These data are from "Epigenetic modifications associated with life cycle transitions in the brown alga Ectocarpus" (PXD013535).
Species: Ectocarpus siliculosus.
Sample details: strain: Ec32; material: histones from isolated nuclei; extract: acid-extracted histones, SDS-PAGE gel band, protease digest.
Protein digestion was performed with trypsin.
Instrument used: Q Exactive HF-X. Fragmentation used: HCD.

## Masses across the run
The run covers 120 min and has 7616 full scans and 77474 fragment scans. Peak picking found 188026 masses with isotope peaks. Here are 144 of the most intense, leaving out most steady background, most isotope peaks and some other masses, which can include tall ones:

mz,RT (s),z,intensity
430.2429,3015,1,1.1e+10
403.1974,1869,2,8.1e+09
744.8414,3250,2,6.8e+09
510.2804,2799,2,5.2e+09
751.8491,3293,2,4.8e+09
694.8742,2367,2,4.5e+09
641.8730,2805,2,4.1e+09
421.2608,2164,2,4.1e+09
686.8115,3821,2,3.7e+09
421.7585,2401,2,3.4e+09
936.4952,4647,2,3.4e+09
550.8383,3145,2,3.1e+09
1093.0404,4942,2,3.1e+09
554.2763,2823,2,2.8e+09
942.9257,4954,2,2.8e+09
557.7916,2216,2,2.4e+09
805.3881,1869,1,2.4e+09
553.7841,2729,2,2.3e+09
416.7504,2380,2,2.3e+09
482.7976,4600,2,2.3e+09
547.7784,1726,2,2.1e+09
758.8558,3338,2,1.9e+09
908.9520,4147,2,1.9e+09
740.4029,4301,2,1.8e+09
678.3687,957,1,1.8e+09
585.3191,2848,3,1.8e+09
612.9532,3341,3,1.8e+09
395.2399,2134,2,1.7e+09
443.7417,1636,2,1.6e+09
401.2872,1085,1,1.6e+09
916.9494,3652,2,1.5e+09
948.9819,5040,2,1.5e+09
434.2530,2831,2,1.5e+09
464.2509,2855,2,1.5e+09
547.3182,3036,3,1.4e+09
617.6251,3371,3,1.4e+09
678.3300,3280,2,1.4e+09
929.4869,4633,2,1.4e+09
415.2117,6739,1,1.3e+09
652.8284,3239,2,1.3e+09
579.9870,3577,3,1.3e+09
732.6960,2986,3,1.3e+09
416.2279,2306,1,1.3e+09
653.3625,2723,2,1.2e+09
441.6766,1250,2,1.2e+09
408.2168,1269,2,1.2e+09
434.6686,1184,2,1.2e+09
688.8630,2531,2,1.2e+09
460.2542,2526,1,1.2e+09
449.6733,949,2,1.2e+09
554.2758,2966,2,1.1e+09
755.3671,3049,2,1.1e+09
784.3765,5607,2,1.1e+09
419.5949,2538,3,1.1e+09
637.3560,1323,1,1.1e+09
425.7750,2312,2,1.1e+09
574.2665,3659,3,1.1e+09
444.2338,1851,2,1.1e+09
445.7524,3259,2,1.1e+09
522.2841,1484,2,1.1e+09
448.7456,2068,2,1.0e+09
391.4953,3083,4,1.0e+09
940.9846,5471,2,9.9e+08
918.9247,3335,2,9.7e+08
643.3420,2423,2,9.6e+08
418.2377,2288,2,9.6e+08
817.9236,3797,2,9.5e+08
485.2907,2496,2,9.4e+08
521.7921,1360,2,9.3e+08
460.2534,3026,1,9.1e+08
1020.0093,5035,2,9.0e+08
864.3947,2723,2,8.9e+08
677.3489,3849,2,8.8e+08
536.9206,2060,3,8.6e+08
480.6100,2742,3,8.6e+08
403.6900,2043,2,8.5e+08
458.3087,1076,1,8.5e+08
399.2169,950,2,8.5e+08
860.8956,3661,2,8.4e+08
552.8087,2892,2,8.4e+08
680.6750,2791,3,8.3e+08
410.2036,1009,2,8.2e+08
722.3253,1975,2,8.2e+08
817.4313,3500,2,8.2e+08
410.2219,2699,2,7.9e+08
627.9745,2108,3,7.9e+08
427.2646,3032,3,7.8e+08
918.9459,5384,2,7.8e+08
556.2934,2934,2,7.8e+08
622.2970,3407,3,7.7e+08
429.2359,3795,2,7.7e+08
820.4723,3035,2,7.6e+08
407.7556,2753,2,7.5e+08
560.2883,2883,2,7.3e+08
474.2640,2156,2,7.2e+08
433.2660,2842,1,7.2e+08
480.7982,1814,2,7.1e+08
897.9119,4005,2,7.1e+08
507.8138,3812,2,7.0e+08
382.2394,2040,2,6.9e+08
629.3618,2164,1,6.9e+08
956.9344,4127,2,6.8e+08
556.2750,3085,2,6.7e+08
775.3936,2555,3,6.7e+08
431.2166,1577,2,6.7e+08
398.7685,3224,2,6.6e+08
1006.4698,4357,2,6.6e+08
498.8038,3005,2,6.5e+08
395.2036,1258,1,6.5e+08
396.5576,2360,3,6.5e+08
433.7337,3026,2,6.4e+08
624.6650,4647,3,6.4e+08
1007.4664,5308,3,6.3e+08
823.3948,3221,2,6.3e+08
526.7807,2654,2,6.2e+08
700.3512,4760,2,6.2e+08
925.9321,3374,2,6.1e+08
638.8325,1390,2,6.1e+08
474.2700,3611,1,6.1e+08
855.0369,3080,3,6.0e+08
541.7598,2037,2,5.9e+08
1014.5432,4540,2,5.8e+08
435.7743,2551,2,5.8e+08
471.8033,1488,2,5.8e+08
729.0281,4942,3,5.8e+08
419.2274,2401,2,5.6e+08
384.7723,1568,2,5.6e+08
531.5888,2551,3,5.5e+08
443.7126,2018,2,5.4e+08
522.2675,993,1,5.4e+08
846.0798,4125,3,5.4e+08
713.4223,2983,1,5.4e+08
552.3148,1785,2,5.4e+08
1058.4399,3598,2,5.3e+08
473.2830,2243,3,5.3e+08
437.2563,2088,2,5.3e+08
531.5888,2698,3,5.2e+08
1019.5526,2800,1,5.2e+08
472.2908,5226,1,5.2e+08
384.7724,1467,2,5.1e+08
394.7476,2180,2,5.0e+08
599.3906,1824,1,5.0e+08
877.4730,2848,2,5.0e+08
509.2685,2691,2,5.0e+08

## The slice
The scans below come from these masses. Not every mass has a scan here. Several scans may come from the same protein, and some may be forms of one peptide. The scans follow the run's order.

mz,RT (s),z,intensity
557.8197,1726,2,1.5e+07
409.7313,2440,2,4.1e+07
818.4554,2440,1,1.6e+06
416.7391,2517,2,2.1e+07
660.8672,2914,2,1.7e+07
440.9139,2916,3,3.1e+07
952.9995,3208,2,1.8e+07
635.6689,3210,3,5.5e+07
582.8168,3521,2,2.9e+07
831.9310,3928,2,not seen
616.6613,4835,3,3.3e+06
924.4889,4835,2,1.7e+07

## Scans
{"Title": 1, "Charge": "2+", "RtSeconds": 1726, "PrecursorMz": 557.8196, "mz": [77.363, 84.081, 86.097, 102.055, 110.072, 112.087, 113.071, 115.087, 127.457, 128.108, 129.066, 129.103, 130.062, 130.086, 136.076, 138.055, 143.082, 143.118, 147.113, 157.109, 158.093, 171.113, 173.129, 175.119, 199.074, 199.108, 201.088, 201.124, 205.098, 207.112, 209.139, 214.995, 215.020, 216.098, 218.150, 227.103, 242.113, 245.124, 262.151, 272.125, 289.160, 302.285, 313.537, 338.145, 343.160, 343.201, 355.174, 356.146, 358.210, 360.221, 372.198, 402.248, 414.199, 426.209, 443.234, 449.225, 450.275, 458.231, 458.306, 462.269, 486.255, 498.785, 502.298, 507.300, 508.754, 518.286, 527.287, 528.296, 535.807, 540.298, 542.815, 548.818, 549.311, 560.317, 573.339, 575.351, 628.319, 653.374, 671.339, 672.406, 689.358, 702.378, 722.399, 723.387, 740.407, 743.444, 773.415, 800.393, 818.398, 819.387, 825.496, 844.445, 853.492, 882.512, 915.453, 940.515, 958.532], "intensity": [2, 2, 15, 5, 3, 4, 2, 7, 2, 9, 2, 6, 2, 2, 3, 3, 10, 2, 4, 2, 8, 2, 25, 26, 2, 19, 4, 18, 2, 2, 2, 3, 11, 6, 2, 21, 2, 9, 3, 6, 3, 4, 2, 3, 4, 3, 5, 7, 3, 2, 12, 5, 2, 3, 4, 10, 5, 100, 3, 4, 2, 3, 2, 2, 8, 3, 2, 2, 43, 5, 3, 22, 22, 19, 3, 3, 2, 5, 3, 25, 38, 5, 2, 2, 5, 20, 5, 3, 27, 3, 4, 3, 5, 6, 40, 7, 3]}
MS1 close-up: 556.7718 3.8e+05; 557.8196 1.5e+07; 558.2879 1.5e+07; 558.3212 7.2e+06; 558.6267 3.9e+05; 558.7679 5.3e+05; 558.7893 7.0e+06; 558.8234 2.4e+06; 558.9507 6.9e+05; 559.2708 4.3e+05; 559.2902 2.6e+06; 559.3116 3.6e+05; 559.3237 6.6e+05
Likeliest peptide: TNRAPLSLSR (99%)
Annotated peaks:
mz,ion
86.097,imm L/I
112.087,imm R-NH3
157.109,y1-H2O
158.093,y1-NH3
175.119,y1
199.074,b2-NH3
216.098,b2
245.124,y2-NH3
262.151,y2
355.174,b3-NH3
358.210,y3-NH3
372.198,b3
426.209,b4-NH3
443.234,b4
450.275,y8 2+
462.269,y4
498.785,y9-NH3 2+
507.300,y9 2+
548.818,p-H2O 2+
549.311,p-NH3 2+
575.351,y5
653.374,b6
672.406,y6
722.399,b7-H2O
723.387,b7-NH3
740.407,b7
743.444,y7
825.496,a8
853.492,b8
882.512,y8-NH3
940.515,b9
Further peaks fit a co-eluting peptide: VTPEEGTLNR [z=2] - b2 201.124, y2 289.160, y3 402.248, y5 560.317, y6 689.358, y7 818.398, y8 915.453

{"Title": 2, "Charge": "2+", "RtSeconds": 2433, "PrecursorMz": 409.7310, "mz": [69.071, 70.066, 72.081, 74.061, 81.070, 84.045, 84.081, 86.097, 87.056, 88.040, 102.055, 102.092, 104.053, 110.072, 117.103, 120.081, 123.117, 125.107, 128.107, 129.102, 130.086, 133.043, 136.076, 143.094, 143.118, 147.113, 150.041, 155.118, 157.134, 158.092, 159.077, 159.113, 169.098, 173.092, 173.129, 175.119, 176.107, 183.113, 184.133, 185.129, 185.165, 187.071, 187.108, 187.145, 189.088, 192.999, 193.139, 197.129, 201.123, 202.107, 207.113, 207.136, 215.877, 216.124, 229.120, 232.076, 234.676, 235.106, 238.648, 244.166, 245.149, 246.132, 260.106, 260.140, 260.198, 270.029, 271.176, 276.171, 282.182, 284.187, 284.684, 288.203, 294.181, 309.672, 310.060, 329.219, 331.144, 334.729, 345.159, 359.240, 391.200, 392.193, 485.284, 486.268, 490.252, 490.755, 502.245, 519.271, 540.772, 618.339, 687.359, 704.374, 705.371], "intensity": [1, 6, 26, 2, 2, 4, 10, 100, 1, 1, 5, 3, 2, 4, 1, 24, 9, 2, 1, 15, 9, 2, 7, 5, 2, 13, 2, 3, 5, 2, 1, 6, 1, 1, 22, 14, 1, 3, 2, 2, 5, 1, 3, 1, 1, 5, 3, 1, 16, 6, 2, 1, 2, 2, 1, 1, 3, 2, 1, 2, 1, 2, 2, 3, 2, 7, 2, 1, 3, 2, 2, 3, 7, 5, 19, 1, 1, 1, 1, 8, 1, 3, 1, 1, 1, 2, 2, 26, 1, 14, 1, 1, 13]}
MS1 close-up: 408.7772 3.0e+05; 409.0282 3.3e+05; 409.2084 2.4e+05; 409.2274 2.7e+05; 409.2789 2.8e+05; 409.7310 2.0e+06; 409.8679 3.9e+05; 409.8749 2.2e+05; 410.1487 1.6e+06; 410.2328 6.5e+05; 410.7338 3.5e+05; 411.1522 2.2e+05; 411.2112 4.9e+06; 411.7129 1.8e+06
Likeliest peptide: LSVC(cam)ALR (99%)
Annotated peaks:
mz,ion
72.081,imm V
86.097,imm L/I
133.043,imm C(cam)
157.134,int(AL-CO)
158.092,y1-NH3
159.113,int(SV-CO)
169.098,int(SV-H2O)
173.129,a2
175.119,y1
183.113,b2-H2O
185.129,int(AL)
187.108,int(SV)
201.123,b2
232.076,int(C(cam)A)
260.106,int(VC(cam))
260.140,y4 2+
271.176,y2-NH3
282.182,b3-H2O
288.203,y2
309.672,y5 2+
331.144,int(VC(cam)A)
345.159,int(C(cam)AL)
359.240,y3
502.245,y4-NH3
519.271,y4
618.339,y5
687.359,y6-H2O
705.371,y6

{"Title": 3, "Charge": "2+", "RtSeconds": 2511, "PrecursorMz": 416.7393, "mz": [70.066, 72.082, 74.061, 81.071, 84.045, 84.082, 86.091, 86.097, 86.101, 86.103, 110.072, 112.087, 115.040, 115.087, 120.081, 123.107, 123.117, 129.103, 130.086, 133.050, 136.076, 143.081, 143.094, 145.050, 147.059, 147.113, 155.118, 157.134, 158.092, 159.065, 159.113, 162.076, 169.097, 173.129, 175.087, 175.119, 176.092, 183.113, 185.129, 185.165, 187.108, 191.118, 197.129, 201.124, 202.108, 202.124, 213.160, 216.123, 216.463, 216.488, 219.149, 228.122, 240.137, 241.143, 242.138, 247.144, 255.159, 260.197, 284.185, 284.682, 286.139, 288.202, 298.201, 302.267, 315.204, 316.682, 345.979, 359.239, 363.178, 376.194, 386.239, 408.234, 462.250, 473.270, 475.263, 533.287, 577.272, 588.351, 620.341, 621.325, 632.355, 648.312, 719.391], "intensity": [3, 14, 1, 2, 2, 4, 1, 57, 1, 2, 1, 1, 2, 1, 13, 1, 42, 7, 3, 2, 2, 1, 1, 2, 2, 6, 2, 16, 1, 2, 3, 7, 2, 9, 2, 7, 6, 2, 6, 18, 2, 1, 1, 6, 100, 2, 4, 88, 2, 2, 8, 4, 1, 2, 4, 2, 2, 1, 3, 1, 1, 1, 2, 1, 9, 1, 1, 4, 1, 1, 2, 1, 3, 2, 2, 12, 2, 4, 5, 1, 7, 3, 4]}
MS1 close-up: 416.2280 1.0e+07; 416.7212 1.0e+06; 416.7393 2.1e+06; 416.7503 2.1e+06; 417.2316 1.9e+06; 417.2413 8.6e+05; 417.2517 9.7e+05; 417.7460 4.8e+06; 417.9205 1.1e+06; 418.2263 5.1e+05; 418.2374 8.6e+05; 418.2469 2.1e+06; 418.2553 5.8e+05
Relative to scan 2, the neutral mass is about 14.02 Da heavier. Recurring here: that scan's b2, y1, y2 and y3. Shifted by that mass, divided by the ion's charge: scan 2's y4 to 533.287, y5 to 632.355, y5 2+ to 316.682, y6 to 719.391.
Likeliest peptide: LSVC(pam)ALR (75%)
Annotated peaks:
mz,ion
72.082,imm V
86.097,imm L/I
112.087,imm R-NH3
158.092,y1-NH3
173.129,a2
175.119,y1
183.113,b2-H2O
201.124,b2
288.202,y2
316.682,y5 2+
359.239,y3
533.287,y4
632.355,y5
719.391,y6

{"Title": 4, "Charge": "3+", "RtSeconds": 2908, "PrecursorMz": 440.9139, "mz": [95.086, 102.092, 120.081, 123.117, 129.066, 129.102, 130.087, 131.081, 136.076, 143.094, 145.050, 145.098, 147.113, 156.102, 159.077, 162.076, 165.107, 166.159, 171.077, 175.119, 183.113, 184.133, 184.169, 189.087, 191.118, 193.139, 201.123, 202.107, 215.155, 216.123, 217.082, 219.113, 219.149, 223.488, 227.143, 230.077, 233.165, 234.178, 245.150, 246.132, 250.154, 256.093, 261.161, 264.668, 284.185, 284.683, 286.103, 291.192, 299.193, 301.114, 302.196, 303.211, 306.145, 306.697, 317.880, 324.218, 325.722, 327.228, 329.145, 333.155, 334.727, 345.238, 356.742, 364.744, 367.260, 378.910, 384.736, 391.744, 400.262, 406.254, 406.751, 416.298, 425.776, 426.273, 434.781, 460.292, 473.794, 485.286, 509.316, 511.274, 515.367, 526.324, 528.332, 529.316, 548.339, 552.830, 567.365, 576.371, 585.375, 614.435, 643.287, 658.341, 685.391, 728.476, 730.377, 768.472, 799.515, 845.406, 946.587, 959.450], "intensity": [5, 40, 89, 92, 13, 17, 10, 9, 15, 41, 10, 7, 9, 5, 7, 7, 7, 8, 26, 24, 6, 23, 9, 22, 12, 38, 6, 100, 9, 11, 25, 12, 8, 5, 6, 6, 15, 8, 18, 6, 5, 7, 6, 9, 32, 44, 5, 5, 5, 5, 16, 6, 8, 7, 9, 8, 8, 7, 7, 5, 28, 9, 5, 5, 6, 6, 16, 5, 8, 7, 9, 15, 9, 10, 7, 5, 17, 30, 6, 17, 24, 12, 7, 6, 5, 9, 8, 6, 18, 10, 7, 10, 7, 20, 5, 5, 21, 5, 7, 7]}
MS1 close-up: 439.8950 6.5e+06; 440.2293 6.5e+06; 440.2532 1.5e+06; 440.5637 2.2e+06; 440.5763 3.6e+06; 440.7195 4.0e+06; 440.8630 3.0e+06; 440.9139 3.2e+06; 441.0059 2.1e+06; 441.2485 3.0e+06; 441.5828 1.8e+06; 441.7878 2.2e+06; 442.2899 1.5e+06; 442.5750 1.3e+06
Likeliest peptide: TDSAFANVVLKR (99%)
Annotated peaks:
mz,ion
120.081,imm F
175.119,y1
189.087,a2
217.082,b2
286.103,b3-H2O
303.211,y2
306.145,int(SAF)
333.155,int(FAN)
364.744,y6 2+
391.744,y7-NH3 2+
400.262,y7 2+
416.298,y3
426.273,int(NVVL)
473.794,y8 2+
509.316,y9 2+
515.367,y4
552.830,y10 2+
614.435,y5
728.476,y6
799.515,y7
946.587,y8

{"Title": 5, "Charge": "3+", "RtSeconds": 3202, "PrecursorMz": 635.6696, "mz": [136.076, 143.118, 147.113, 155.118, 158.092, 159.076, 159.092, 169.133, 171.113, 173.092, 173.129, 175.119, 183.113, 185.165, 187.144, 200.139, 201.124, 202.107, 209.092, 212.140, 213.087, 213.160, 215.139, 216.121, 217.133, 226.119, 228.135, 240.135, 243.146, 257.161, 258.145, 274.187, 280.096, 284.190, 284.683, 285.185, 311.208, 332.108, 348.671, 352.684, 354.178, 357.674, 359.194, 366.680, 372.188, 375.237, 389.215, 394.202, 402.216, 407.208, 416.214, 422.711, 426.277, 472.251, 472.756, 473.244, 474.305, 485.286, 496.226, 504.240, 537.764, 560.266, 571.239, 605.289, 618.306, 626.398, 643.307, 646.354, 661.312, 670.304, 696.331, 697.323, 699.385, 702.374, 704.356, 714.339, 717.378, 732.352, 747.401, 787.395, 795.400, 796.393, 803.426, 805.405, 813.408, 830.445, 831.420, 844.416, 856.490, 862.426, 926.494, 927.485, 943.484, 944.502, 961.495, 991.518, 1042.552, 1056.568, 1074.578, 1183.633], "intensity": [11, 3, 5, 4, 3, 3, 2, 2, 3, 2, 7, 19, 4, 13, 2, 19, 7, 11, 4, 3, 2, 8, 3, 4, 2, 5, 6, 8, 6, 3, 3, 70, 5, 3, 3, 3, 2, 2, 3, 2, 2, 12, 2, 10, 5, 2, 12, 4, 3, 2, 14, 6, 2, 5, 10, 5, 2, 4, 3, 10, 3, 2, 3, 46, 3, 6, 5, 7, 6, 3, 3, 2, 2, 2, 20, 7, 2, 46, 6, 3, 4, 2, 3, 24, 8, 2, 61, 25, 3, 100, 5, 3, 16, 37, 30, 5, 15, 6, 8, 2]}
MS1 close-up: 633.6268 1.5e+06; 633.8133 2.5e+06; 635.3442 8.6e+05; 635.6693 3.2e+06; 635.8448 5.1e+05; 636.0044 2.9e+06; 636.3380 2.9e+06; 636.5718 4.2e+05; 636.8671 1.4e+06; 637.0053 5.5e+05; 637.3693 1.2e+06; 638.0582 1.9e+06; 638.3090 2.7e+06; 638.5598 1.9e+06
Likeliest peptide: NKETSTAVLVGTVTDDVR (99%)
Annotated peaks:
mz,ion
143.118,int(AV-CO)
158.092,y1-NH3
159.076,int(GT)
171.113,int(AV)
173.092,int(TA)
173.129,int(TV-CO)
175.119,y1
183.113,int(TV-H2O)
185.165,int(VL-CO)
201.124,int(TV)
213.160,int(VL)
226.119,b2-NH3
240.135,int(KE-H2O)
243.146,b2
257.161,y2-NH3
258.145,int(KE)
274.187,y2
332.108,int(TDD)
352.684,y6 2+
354.178,b3-H2O
357.674,b7-H2O 2+
359.194,int(KET)
366.680,b7 2+
372.188,b3
389.215,y3
394.202,y7-H2O 2+
407.208,b8-H2O 2+
416.214,b8 2+
422.711,y8-H2O 2+
472.756,b9 2+
504.240,y4
560.266,b5
605.289,y5
643.307,b6-H2O
661.312,b6
704.356,y6
714.339,b7-H2O
732.352,b7
787.395,y7-H2O
803.426,a8
805.405,y7
813.408,b8-H2O
831.420,b8
844.416,y8-H2O
862.426,y8
926.494,b9-H2O
927.485,b9-NH3
943.484,y9-H2O
944.502,b9
961.495,y9
1056.568,y10-H2O
1074.578,y10
1183.633,b12-H2O

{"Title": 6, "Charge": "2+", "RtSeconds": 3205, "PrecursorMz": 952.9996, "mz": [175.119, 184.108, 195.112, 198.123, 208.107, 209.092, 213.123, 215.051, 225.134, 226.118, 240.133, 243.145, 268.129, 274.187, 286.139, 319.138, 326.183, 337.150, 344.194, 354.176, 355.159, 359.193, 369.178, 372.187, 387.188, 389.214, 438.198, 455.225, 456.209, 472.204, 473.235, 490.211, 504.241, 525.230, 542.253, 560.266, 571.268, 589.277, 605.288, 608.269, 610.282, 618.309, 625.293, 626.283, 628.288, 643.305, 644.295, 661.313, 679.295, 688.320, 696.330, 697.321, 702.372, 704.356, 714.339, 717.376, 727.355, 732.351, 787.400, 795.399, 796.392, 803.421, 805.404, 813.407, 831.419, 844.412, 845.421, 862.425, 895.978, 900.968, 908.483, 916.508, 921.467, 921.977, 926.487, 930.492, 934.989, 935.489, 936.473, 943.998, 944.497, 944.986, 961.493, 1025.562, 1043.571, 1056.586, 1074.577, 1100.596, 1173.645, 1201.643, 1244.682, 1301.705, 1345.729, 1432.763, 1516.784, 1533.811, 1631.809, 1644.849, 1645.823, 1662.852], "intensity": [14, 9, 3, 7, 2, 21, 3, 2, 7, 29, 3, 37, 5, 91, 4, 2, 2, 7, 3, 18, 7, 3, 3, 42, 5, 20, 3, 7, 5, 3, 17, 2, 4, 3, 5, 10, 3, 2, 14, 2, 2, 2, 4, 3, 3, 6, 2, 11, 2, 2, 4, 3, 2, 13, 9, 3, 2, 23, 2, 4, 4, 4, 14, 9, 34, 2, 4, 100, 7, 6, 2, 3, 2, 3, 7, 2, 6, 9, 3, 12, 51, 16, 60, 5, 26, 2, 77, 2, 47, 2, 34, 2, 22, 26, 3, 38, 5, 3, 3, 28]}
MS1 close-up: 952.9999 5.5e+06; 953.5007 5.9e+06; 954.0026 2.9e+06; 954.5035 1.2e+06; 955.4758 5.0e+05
Same neutral mass as scan 5, at another charge and at about the same time. Shared peaks include scan 5's y3, y4, y5, y6, y7, y8, y9 and y10.
Likeliest peptide: NKETSTAVLVGTVTDDVR (99%)
Annotated peaks:
mz,ion
175.119,y1
225.134,b2-H2O
226.118,b2-NH3
243.145,b2
274.187,y2
344.194,a3
354.176,b3-H2O
355.159,b3-NH3
359.193,int(KET)
372.187,b3
389.214,y3
455.225,b4-H2O
456.209,b4-NH3
473.235,b4
504.241,y4
542.253,b5-H2O
560.266,b5
605.288,y5
643.305,b6-H2O
661.313,b6
704.356,y6
714.339,b7-H2O
732.351,b7
787.400,y7-H2O
803.421,a8
805.404,y7
813.407,b8-H2O
831.419,b8
844.412,y8-H2O
862.425,y8
895.978,y17 2+
916.508,a9
926.487,b9-H2O
943.998,p-H2O 2+
944.497,b9
961.493,y9
1025.562,b10-H2O
1043.571,b10
1074.577,y10
1100.596,b11
1173.645,y11
1201.643,b12
1244.682,y12
1345.729,y13
1432.763,y14
1516.784,b15
1533.811,y15
1631.809,b16
1644.849,y16-H2O
1645.823,y16-NH3
1662.852,y16

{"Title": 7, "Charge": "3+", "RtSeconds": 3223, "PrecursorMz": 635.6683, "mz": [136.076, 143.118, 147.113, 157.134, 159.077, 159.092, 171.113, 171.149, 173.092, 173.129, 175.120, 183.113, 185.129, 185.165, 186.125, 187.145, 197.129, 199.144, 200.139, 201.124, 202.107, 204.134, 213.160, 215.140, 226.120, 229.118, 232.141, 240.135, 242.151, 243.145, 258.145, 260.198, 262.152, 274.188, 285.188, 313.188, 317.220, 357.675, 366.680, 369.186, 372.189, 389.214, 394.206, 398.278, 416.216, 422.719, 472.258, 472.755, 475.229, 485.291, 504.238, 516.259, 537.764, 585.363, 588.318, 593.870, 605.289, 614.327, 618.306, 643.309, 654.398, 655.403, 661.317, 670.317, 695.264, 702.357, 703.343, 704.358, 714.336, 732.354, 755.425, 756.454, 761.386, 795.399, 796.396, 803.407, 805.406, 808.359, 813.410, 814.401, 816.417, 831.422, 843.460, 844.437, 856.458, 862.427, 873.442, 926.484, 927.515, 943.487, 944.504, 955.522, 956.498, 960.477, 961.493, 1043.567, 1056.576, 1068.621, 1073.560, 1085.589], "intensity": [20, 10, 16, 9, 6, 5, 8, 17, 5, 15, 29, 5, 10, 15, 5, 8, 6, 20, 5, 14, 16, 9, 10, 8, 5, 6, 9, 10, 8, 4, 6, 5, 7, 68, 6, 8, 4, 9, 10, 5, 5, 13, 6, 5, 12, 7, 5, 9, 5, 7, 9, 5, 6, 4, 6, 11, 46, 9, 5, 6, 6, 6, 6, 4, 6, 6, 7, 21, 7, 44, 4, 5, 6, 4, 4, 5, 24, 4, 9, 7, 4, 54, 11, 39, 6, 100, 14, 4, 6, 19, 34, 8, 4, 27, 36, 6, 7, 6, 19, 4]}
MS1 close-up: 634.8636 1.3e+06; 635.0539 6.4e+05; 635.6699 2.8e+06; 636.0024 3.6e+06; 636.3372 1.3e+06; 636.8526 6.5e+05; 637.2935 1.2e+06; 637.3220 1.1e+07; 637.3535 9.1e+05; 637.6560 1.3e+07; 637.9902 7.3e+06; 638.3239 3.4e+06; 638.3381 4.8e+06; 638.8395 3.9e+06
The same neutral mass as scan 6, at another charge and at about the same time. Shared peaks include scan 6's y2, y3, y4, y5, y6, y7, y8 and y9.
Likeliest peptide: NKETSTAVLVGTVTDDVR (99%)
Annotated peaks:
mz,ion
143.118,int(AV-CO)
159.077,int(GT)
171.113,int(AV)
173.092,int(TA)
173.129,int(TV-CO)
175.120,y1
183.113,int(TV-H2O)
185.165,int(VL-CO)
201.124,int(TV)
213.160,int(VL)
226.120,b2-NH3
240.135,int(KE-H2O)
243.145,b2
258.145,int(KE)
274.188,y2
357.675,b7-H2O 2+
366.680,b7 2+
372.189,b3
389.214,y3
394.206,y7-H2O 2+
416.216,b8 2+
472.755,b9 2+
504.238,y4
605.289,y5
614.327,y12-NH3 2+
643.309,b6-H2O
661.317,b6
704.358,y6
714.336,b7-H2O
732.354,b7
805.406,y7
813.410,b8-H2O
814.401,b8-NH3
816.417,b16 2+
831.422,b8
862.427,y8
926.484,b9-H2O
943.487,y9-H2O
944.504,b9
961.493,y9
1043.567,b10
1056.576,y10-H2O

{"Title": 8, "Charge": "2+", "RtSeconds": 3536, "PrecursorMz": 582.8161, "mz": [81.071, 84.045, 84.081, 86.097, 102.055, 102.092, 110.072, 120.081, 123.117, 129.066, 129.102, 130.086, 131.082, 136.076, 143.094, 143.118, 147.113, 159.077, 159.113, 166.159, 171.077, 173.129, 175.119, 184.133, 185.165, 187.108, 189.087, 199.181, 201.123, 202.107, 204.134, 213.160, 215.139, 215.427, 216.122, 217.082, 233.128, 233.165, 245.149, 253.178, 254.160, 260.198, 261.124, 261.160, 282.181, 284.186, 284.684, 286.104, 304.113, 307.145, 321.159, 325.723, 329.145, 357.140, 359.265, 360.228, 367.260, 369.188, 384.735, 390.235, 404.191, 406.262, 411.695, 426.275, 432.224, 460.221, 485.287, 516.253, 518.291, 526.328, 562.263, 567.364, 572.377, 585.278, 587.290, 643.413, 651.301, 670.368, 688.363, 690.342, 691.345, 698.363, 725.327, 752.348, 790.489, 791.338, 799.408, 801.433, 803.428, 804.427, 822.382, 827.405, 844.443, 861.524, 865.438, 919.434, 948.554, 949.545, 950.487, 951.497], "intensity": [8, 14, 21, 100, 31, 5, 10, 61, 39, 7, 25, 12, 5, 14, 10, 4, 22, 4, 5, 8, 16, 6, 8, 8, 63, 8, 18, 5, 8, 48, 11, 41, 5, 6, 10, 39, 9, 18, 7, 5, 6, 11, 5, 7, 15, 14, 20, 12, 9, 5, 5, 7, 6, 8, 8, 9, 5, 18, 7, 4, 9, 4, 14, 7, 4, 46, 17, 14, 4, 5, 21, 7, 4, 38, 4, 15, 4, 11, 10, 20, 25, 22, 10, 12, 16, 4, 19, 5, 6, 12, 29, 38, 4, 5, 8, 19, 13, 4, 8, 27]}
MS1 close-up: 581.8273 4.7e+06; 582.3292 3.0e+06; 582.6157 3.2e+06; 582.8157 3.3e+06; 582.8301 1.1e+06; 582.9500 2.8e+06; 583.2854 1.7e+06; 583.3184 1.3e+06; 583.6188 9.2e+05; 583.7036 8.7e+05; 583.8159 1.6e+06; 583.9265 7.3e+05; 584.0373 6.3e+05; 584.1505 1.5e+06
Relative to scan 4, this peptide measures about 156.10 Da lighter. The peaks in common include that scan's b2. Moved by the same mass: that scan's y2 to 147.113 (y1 here), y3 to 260.198 (y2 here), y4 to 359.265 (y3 here), y6 to 572.377 (y5 here), y7 to 643.413 (y6 here).
Likeliest peptide: TDSAFANVVLK (99%)
Annotated peaks:
mz,ion
84.081,imm K-NH3
86.097,imm L/I
120.081,imm F
129.102,y1-H2O
130.086,y1-NH3
147.113,y1
189.087,a2
217.082,b2
260.198,y2
286.104,b3-H2O
304.113,b3
357.140,b4-H2O
359.265,y3
404.191,int(AFAN)
432.224,int(FANV)
572.377,y5
643.413,y6
790.489,y7
861.524,y8
948.554,y9
Further peaks fit a co-eluting peptide: LVFLGDQSVGK [z=2] - y2 204.134, b2 213.160, b3 360.228, y4 390.235, y5 518.291, y7 690.342, y8 803.428

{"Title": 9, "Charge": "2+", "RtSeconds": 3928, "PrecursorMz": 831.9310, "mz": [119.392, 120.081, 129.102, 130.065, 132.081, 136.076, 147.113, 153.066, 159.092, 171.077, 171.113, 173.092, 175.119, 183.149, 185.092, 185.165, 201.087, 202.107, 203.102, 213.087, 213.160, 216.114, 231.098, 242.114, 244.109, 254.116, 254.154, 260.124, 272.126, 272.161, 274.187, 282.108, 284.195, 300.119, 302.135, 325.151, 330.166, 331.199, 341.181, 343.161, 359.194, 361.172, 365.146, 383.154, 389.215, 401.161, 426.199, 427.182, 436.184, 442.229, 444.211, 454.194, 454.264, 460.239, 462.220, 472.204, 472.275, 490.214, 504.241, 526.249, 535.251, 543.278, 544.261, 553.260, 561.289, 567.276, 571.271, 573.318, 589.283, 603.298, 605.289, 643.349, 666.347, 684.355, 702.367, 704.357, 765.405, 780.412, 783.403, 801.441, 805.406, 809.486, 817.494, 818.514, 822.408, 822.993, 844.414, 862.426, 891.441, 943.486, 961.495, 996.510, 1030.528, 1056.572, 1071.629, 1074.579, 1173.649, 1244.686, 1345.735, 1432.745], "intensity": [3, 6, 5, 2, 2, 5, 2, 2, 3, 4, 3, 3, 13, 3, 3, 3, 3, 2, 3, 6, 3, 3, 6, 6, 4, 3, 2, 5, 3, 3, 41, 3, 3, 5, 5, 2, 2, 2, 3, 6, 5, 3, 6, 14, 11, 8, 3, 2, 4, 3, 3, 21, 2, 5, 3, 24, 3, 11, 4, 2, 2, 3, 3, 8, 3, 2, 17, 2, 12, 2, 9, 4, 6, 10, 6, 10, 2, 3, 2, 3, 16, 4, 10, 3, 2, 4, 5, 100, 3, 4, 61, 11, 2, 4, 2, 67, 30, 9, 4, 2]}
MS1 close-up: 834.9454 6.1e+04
Compared with scan 7, this peptide measures about 242.14 Da lighter. Recurring here: that scan's y2, y3, y4, y5, y6, y7, y8 and y9. Moved by the same mass: that scan's b7 to 490.214 (b5 here), b8 to 589.283 (b6 here), b9 to 702.367 (b7 here), b10 to 801.441 (b8 here).
Likeliest peptide: ETSTAVLVGTVTDDVR (99%)
Annotated peaks:
mz,ion
171.113,int(AV)
173.092,int(TA)
175.119,y1
185.165,int(VL-CO)
203.102,a2
213.087,b2-H2O
213.160,int(VL)
231.098,b2
242.114,int(STA-H2O)
260.124,int(STA)
272.161,int(TAV)
274.187,y2
284.195,int(AVL)
300.119,b3-H2O
359.194,int(STAV)
361.172,int(TSTA)
389.215,y3
462.220,a5
472.204,b5-H2O
490.214,b5
504.241,y4
561.289,a6
571.271,b6-H2O
589.283,b6
605.289,y5
684.355,b7-H2O
702.367,b7
704.357,y6
801.441,b8
805.406,y7
844.414,y8-H2O
862.426,y8
943.486,y9-H2O
961.495,y9
1056.572,y10-H2O
1074.579,y10
1173.649,y11
1244.686,y12
1345.735,y13

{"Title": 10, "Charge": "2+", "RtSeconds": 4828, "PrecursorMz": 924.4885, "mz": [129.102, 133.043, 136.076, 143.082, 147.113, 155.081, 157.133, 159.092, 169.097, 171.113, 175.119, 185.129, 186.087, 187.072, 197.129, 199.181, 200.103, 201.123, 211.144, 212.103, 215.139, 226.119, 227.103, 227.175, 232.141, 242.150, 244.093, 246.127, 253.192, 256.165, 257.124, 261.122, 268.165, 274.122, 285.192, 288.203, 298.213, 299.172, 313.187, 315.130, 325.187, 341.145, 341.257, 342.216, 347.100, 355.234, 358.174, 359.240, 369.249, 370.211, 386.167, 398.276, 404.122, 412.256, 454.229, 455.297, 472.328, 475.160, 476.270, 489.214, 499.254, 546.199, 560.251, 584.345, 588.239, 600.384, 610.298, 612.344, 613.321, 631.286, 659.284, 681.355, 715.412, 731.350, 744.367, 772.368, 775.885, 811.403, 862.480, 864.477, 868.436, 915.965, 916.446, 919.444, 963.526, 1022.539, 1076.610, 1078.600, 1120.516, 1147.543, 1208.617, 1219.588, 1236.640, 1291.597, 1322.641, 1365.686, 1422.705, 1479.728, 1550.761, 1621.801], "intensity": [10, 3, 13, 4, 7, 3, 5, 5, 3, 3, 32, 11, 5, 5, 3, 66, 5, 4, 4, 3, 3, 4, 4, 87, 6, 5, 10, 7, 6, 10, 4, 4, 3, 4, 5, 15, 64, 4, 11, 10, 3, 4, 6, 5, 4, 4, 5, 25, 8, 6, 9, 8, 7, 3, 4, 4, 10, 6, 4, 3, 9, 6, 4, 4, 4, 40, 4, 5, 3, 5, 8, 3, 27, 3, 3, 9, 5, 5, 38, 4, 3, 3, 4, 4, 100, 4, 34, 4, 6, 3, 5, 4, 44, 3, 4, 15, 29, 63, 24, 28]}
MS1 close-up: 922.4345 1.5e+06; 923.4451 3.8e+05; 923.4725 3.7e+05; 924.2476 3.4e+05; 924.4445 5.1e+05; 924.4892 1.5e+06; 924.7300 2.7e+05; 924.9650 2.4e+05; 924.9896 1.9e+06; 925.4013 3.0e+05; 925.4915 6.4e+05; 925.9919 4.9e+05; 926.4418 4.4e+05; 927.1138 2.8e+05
Likeliest peptide: ILAAGGEC(cam)ITFDQLALR (99%)
Annotated peaks:
mz,ion
133.043,imm C(cam)
143.082,int(AA)
157.133,int(LA-CO)
175.119,y1
185.129,int(LA)
186.087,int(AGG)
187.072,int(GE)
197.129,int(IT-H2O)
199.181,a2
200.103,int(AAG)
215.139,int(IT)
227.175,b2
242.150,int(QL)
244.093,int(DQ)
246.127,int(C(cam)I-CO)
256.165,int(LAA)
257.124,int(AAGG)
274.122,int(C(cam)I)
288.203,y2
298.213,b3
313.187,int(QLA)
315.130,int(AGGE)
341.257,a4
342.216,y3-NH3
347.100,int(GEC(cam))
359.240,y3
369.249,b4
404.122,int(GGEC(cam))
455.297,y4-NH3
472.328,y4
600.384,y5
715.412,y6
744.367,a8
772.368,b8
775.885,y14 2+
811.403,y15 2+
862.480,y7
963.526,y8
1076.610,y9
1236.640,y10
1365.686,y11
1422.705,y12
1479.728,y13
1550.761,y14
1621.801,y15

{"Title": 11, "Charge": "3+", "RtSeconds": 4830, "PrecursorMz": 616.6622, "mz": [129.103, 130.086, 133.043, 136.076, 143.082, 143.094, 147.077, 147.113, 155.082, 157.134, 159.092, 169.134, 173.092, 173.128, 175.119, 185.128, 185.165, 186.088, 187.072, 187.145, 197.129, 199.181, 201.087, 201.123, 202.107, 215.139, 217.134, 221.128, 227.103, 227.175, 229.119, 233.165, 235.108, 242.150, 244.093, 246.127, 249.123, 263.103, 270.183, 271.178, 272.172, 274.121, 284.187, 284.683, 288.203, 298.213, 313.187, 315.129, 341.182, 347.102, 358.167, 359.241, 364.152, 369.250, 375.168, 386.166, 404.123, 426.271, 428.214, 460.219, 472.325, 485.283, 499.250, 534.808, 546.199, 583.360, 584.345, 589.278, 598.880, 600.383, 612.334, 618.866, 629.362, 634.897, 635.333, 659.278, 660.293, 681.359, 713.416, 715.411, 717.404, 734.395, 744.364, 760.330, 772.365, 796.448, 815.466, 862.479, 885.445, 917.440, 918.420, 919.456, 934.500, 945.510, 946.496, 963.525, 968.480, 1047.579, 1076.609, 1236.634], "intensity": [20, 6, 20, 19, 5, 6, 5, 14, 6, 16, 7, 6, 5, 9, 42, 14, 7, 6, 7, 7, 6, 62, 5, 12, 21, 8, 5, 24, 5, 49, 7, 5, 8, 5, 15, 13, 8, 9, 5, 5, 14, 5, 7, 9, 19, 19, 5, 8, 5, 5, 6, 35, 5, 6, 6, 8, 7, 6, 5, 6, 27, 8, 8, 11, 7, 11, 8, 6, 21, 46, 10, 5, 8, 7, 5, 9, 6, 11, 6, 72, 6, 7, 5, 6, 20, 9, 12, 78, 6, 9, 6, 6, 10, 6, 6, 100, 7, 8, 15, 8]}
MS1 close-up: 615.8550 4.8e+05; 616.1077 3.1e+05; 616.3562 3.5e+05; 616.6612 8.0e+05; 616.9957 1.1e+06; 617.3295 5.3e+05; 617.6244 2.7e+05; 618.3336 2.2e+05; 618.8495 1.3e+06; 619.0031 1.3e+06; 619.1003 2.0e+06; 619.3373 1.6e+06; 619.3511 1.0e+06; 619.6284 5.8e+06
The same neutral mass as scan 10, in a different charge state and at about the same time. Recurring here: scan 10's y3, y4, y5, y6, y7, y8, y9 and y10.
Likeliest peptide: ILAAGGEC(cam)ITFDQLALR (99%)
Annotated peaks:
mz,ion
133.043,imm C(cam)
143.082,int(AA)
157.134,int(LA-CO)
175.119,y1
185.128,int(LA)
186.088,int(AGG)
187.072,int(GE)
187.145,int(IT-CO)
197.129,int(IT-H2O)
199.181,a2
215.139,int(IT)
221.128,int(TF-CO)
227.175,b2
235.108,int(FD-CO)
242.150,int(QL)
244.093,int(DQ)
246.127,int(C(cam)I-CO)
249.123,int(TF)
263.103,int(FD)
271.178,y2-NH3
274.121,int(C(cam)I)
288.203,y2
298.213,b3
313.187,int(QLA)
315.129,int(AGGE)
347.102,int(GEC(cam))
359.241,y3
364.152,int(TFD)
369.250,b4
375.168,int(C(cam)IT)
404.123,int(GGEC(cam))
426.271,b5
428.214,int(DQLA)
472.325,y4
583.360,y5-NH3
600.383,y5
612.334,b7
715.411,y6
772.365,b8
862.479,y7
885.445,b9
945.510,y8-H2O
946.496,y8-NH3
963.525,y8
968.480,b10-H2O
1076.609,y9
1236.634,y10

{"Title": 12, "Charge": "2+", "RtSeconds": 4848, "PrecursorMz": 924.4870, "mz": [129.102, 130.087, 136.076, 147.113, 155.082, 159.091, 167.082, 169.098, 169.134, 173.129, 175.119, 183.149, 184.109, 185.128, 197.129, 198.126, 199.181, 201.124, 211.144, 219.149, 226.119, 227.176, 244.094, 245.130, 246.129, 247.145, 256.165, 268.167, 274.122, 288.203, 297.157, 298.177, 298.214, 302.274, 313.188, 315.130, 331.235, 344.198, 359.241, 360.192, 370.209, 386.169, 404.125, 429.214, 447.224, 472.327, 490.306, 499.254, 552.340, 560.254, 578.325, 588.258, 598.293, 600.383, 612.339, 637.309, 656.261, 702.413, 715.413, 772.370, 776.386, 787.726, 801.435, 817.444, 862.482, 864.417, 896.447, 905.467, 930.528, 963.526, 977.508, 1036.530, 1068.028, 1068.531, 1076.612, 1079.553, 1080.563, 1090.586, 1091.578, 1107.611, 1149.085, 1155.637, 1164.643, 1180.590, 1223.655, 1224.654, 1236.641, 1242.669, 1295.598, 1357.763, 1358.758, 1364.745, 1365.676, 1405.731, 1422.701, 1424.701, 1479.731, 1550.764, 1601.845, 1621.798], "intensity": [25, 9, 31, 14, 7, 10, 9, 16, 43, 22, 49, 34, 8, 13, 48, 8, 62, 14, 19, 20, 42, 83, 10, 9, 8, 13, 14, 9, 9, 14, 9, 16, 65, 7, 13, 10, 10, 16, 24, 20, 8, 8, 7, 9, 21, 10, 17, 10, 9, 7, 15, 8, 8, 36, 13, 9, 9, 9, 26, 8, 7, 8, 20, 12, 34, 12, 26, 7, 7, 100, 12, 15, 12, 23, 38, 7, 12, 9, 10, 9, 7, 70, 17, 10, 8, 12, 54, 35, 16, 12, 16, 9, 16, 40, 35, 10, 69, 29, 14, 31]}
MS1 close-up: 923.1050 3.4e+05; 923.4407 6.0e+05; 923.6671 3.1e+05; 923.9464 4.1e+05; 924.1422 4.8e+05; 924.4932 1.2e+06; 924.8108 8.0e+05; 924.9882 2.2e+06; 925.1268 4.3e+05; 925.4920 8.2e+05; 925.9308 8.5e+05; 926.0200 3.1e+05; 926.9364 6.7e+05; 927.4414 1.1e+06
The same precursor as scan 10 and at about the same time. Recurring here: that scan's y8, y9, y10, y11, y12, y13, y14 and y15.
Likeliest peptide: ILAAGGEC(cam)ITFDQLALR (99%)
Annotated peaks:
mz,ion
175.119,y1
199.181,a2
227.176,b2
244.094,int(GGE)
256.165,int(LAA)
288.203,y2
298.214,b3
313.188,int(QLA)
315.130,int(AGGE)
359.241,y3
404.125,int(GGEC(cam))
472.327,y4
600.383,y5
612.339,b7
715.413,y6
772.370,b8
862.482,y7
963.526,y8
1076.612,y9
1236.641,y10
1365.676,y11
1422.701,y12
1479.731,y13
1550.764,y14
1621.798,y15

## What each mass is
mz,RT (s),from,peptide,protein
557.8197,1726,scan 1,TNRAPLSLSR,Cytoplasmic ribosomal protein L18 (D7FML2)
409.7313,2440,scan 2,LSVC(cam)ALR,Cytoplasmic ribosomal protein L18 (D7FML2)
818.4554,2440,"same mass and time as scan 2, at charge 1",LSVC(cam)ALR,Cytoplasmic ribosomal protein L18 (D7FML2)
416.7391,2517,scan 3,LSVC(pam)ALR (uncertain),"Cytoplasmic ribosomal protein L18 (D7FML2), if the peptide is right"
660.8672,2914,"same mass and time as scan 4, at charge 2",TDSAFANVVLKR,Cytoplasmic ribosomal protein L18 (D7FML2)
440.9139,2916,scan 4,TDSAFANVVLKR,Cytoplasmic ribosomal protein L18 (D7FML2)
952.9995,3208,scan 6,NKETSTAVLVGTVTDDVR,Cytoplasmic ribosomal protein L18 (D7FML2)
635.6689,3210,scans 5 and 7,NKETSTAVLVGTVTDDVR,Cytoplasmic ribosomal protein L18 (D7FML2)
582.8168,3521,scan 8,TDSAFANVVLK,Cytoplasmic ribosomal protein L18 (D7FML2)
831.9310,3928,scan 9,ETSTAVLVGTVTDDVR,Cytoplasmic ribosomal protein L18 (D7FML2)
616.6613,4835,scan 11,ILAAGGEC(cam)ITFDQLALR,Cytoplasmic ribosomal protein L18 (D7FML2)
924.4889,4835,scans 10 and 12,ILAAGGEC(cam)ITFDQLALR,Cytoplasmic ribosomal protein L18 (D7FML2)

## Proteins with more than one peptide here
- Scans 1, 2, 4, 5, 6, 7, 8, 9, 10, 11 and 12: 7 peptides of Cytoplasmic ribosomal protein L18 (Esi_0017_0105, D7FML2). These scans cover residues 41-52, 58-67, 74-91, 98-104 and 113-129 of its 192 residues. Scan 3 may belong here too.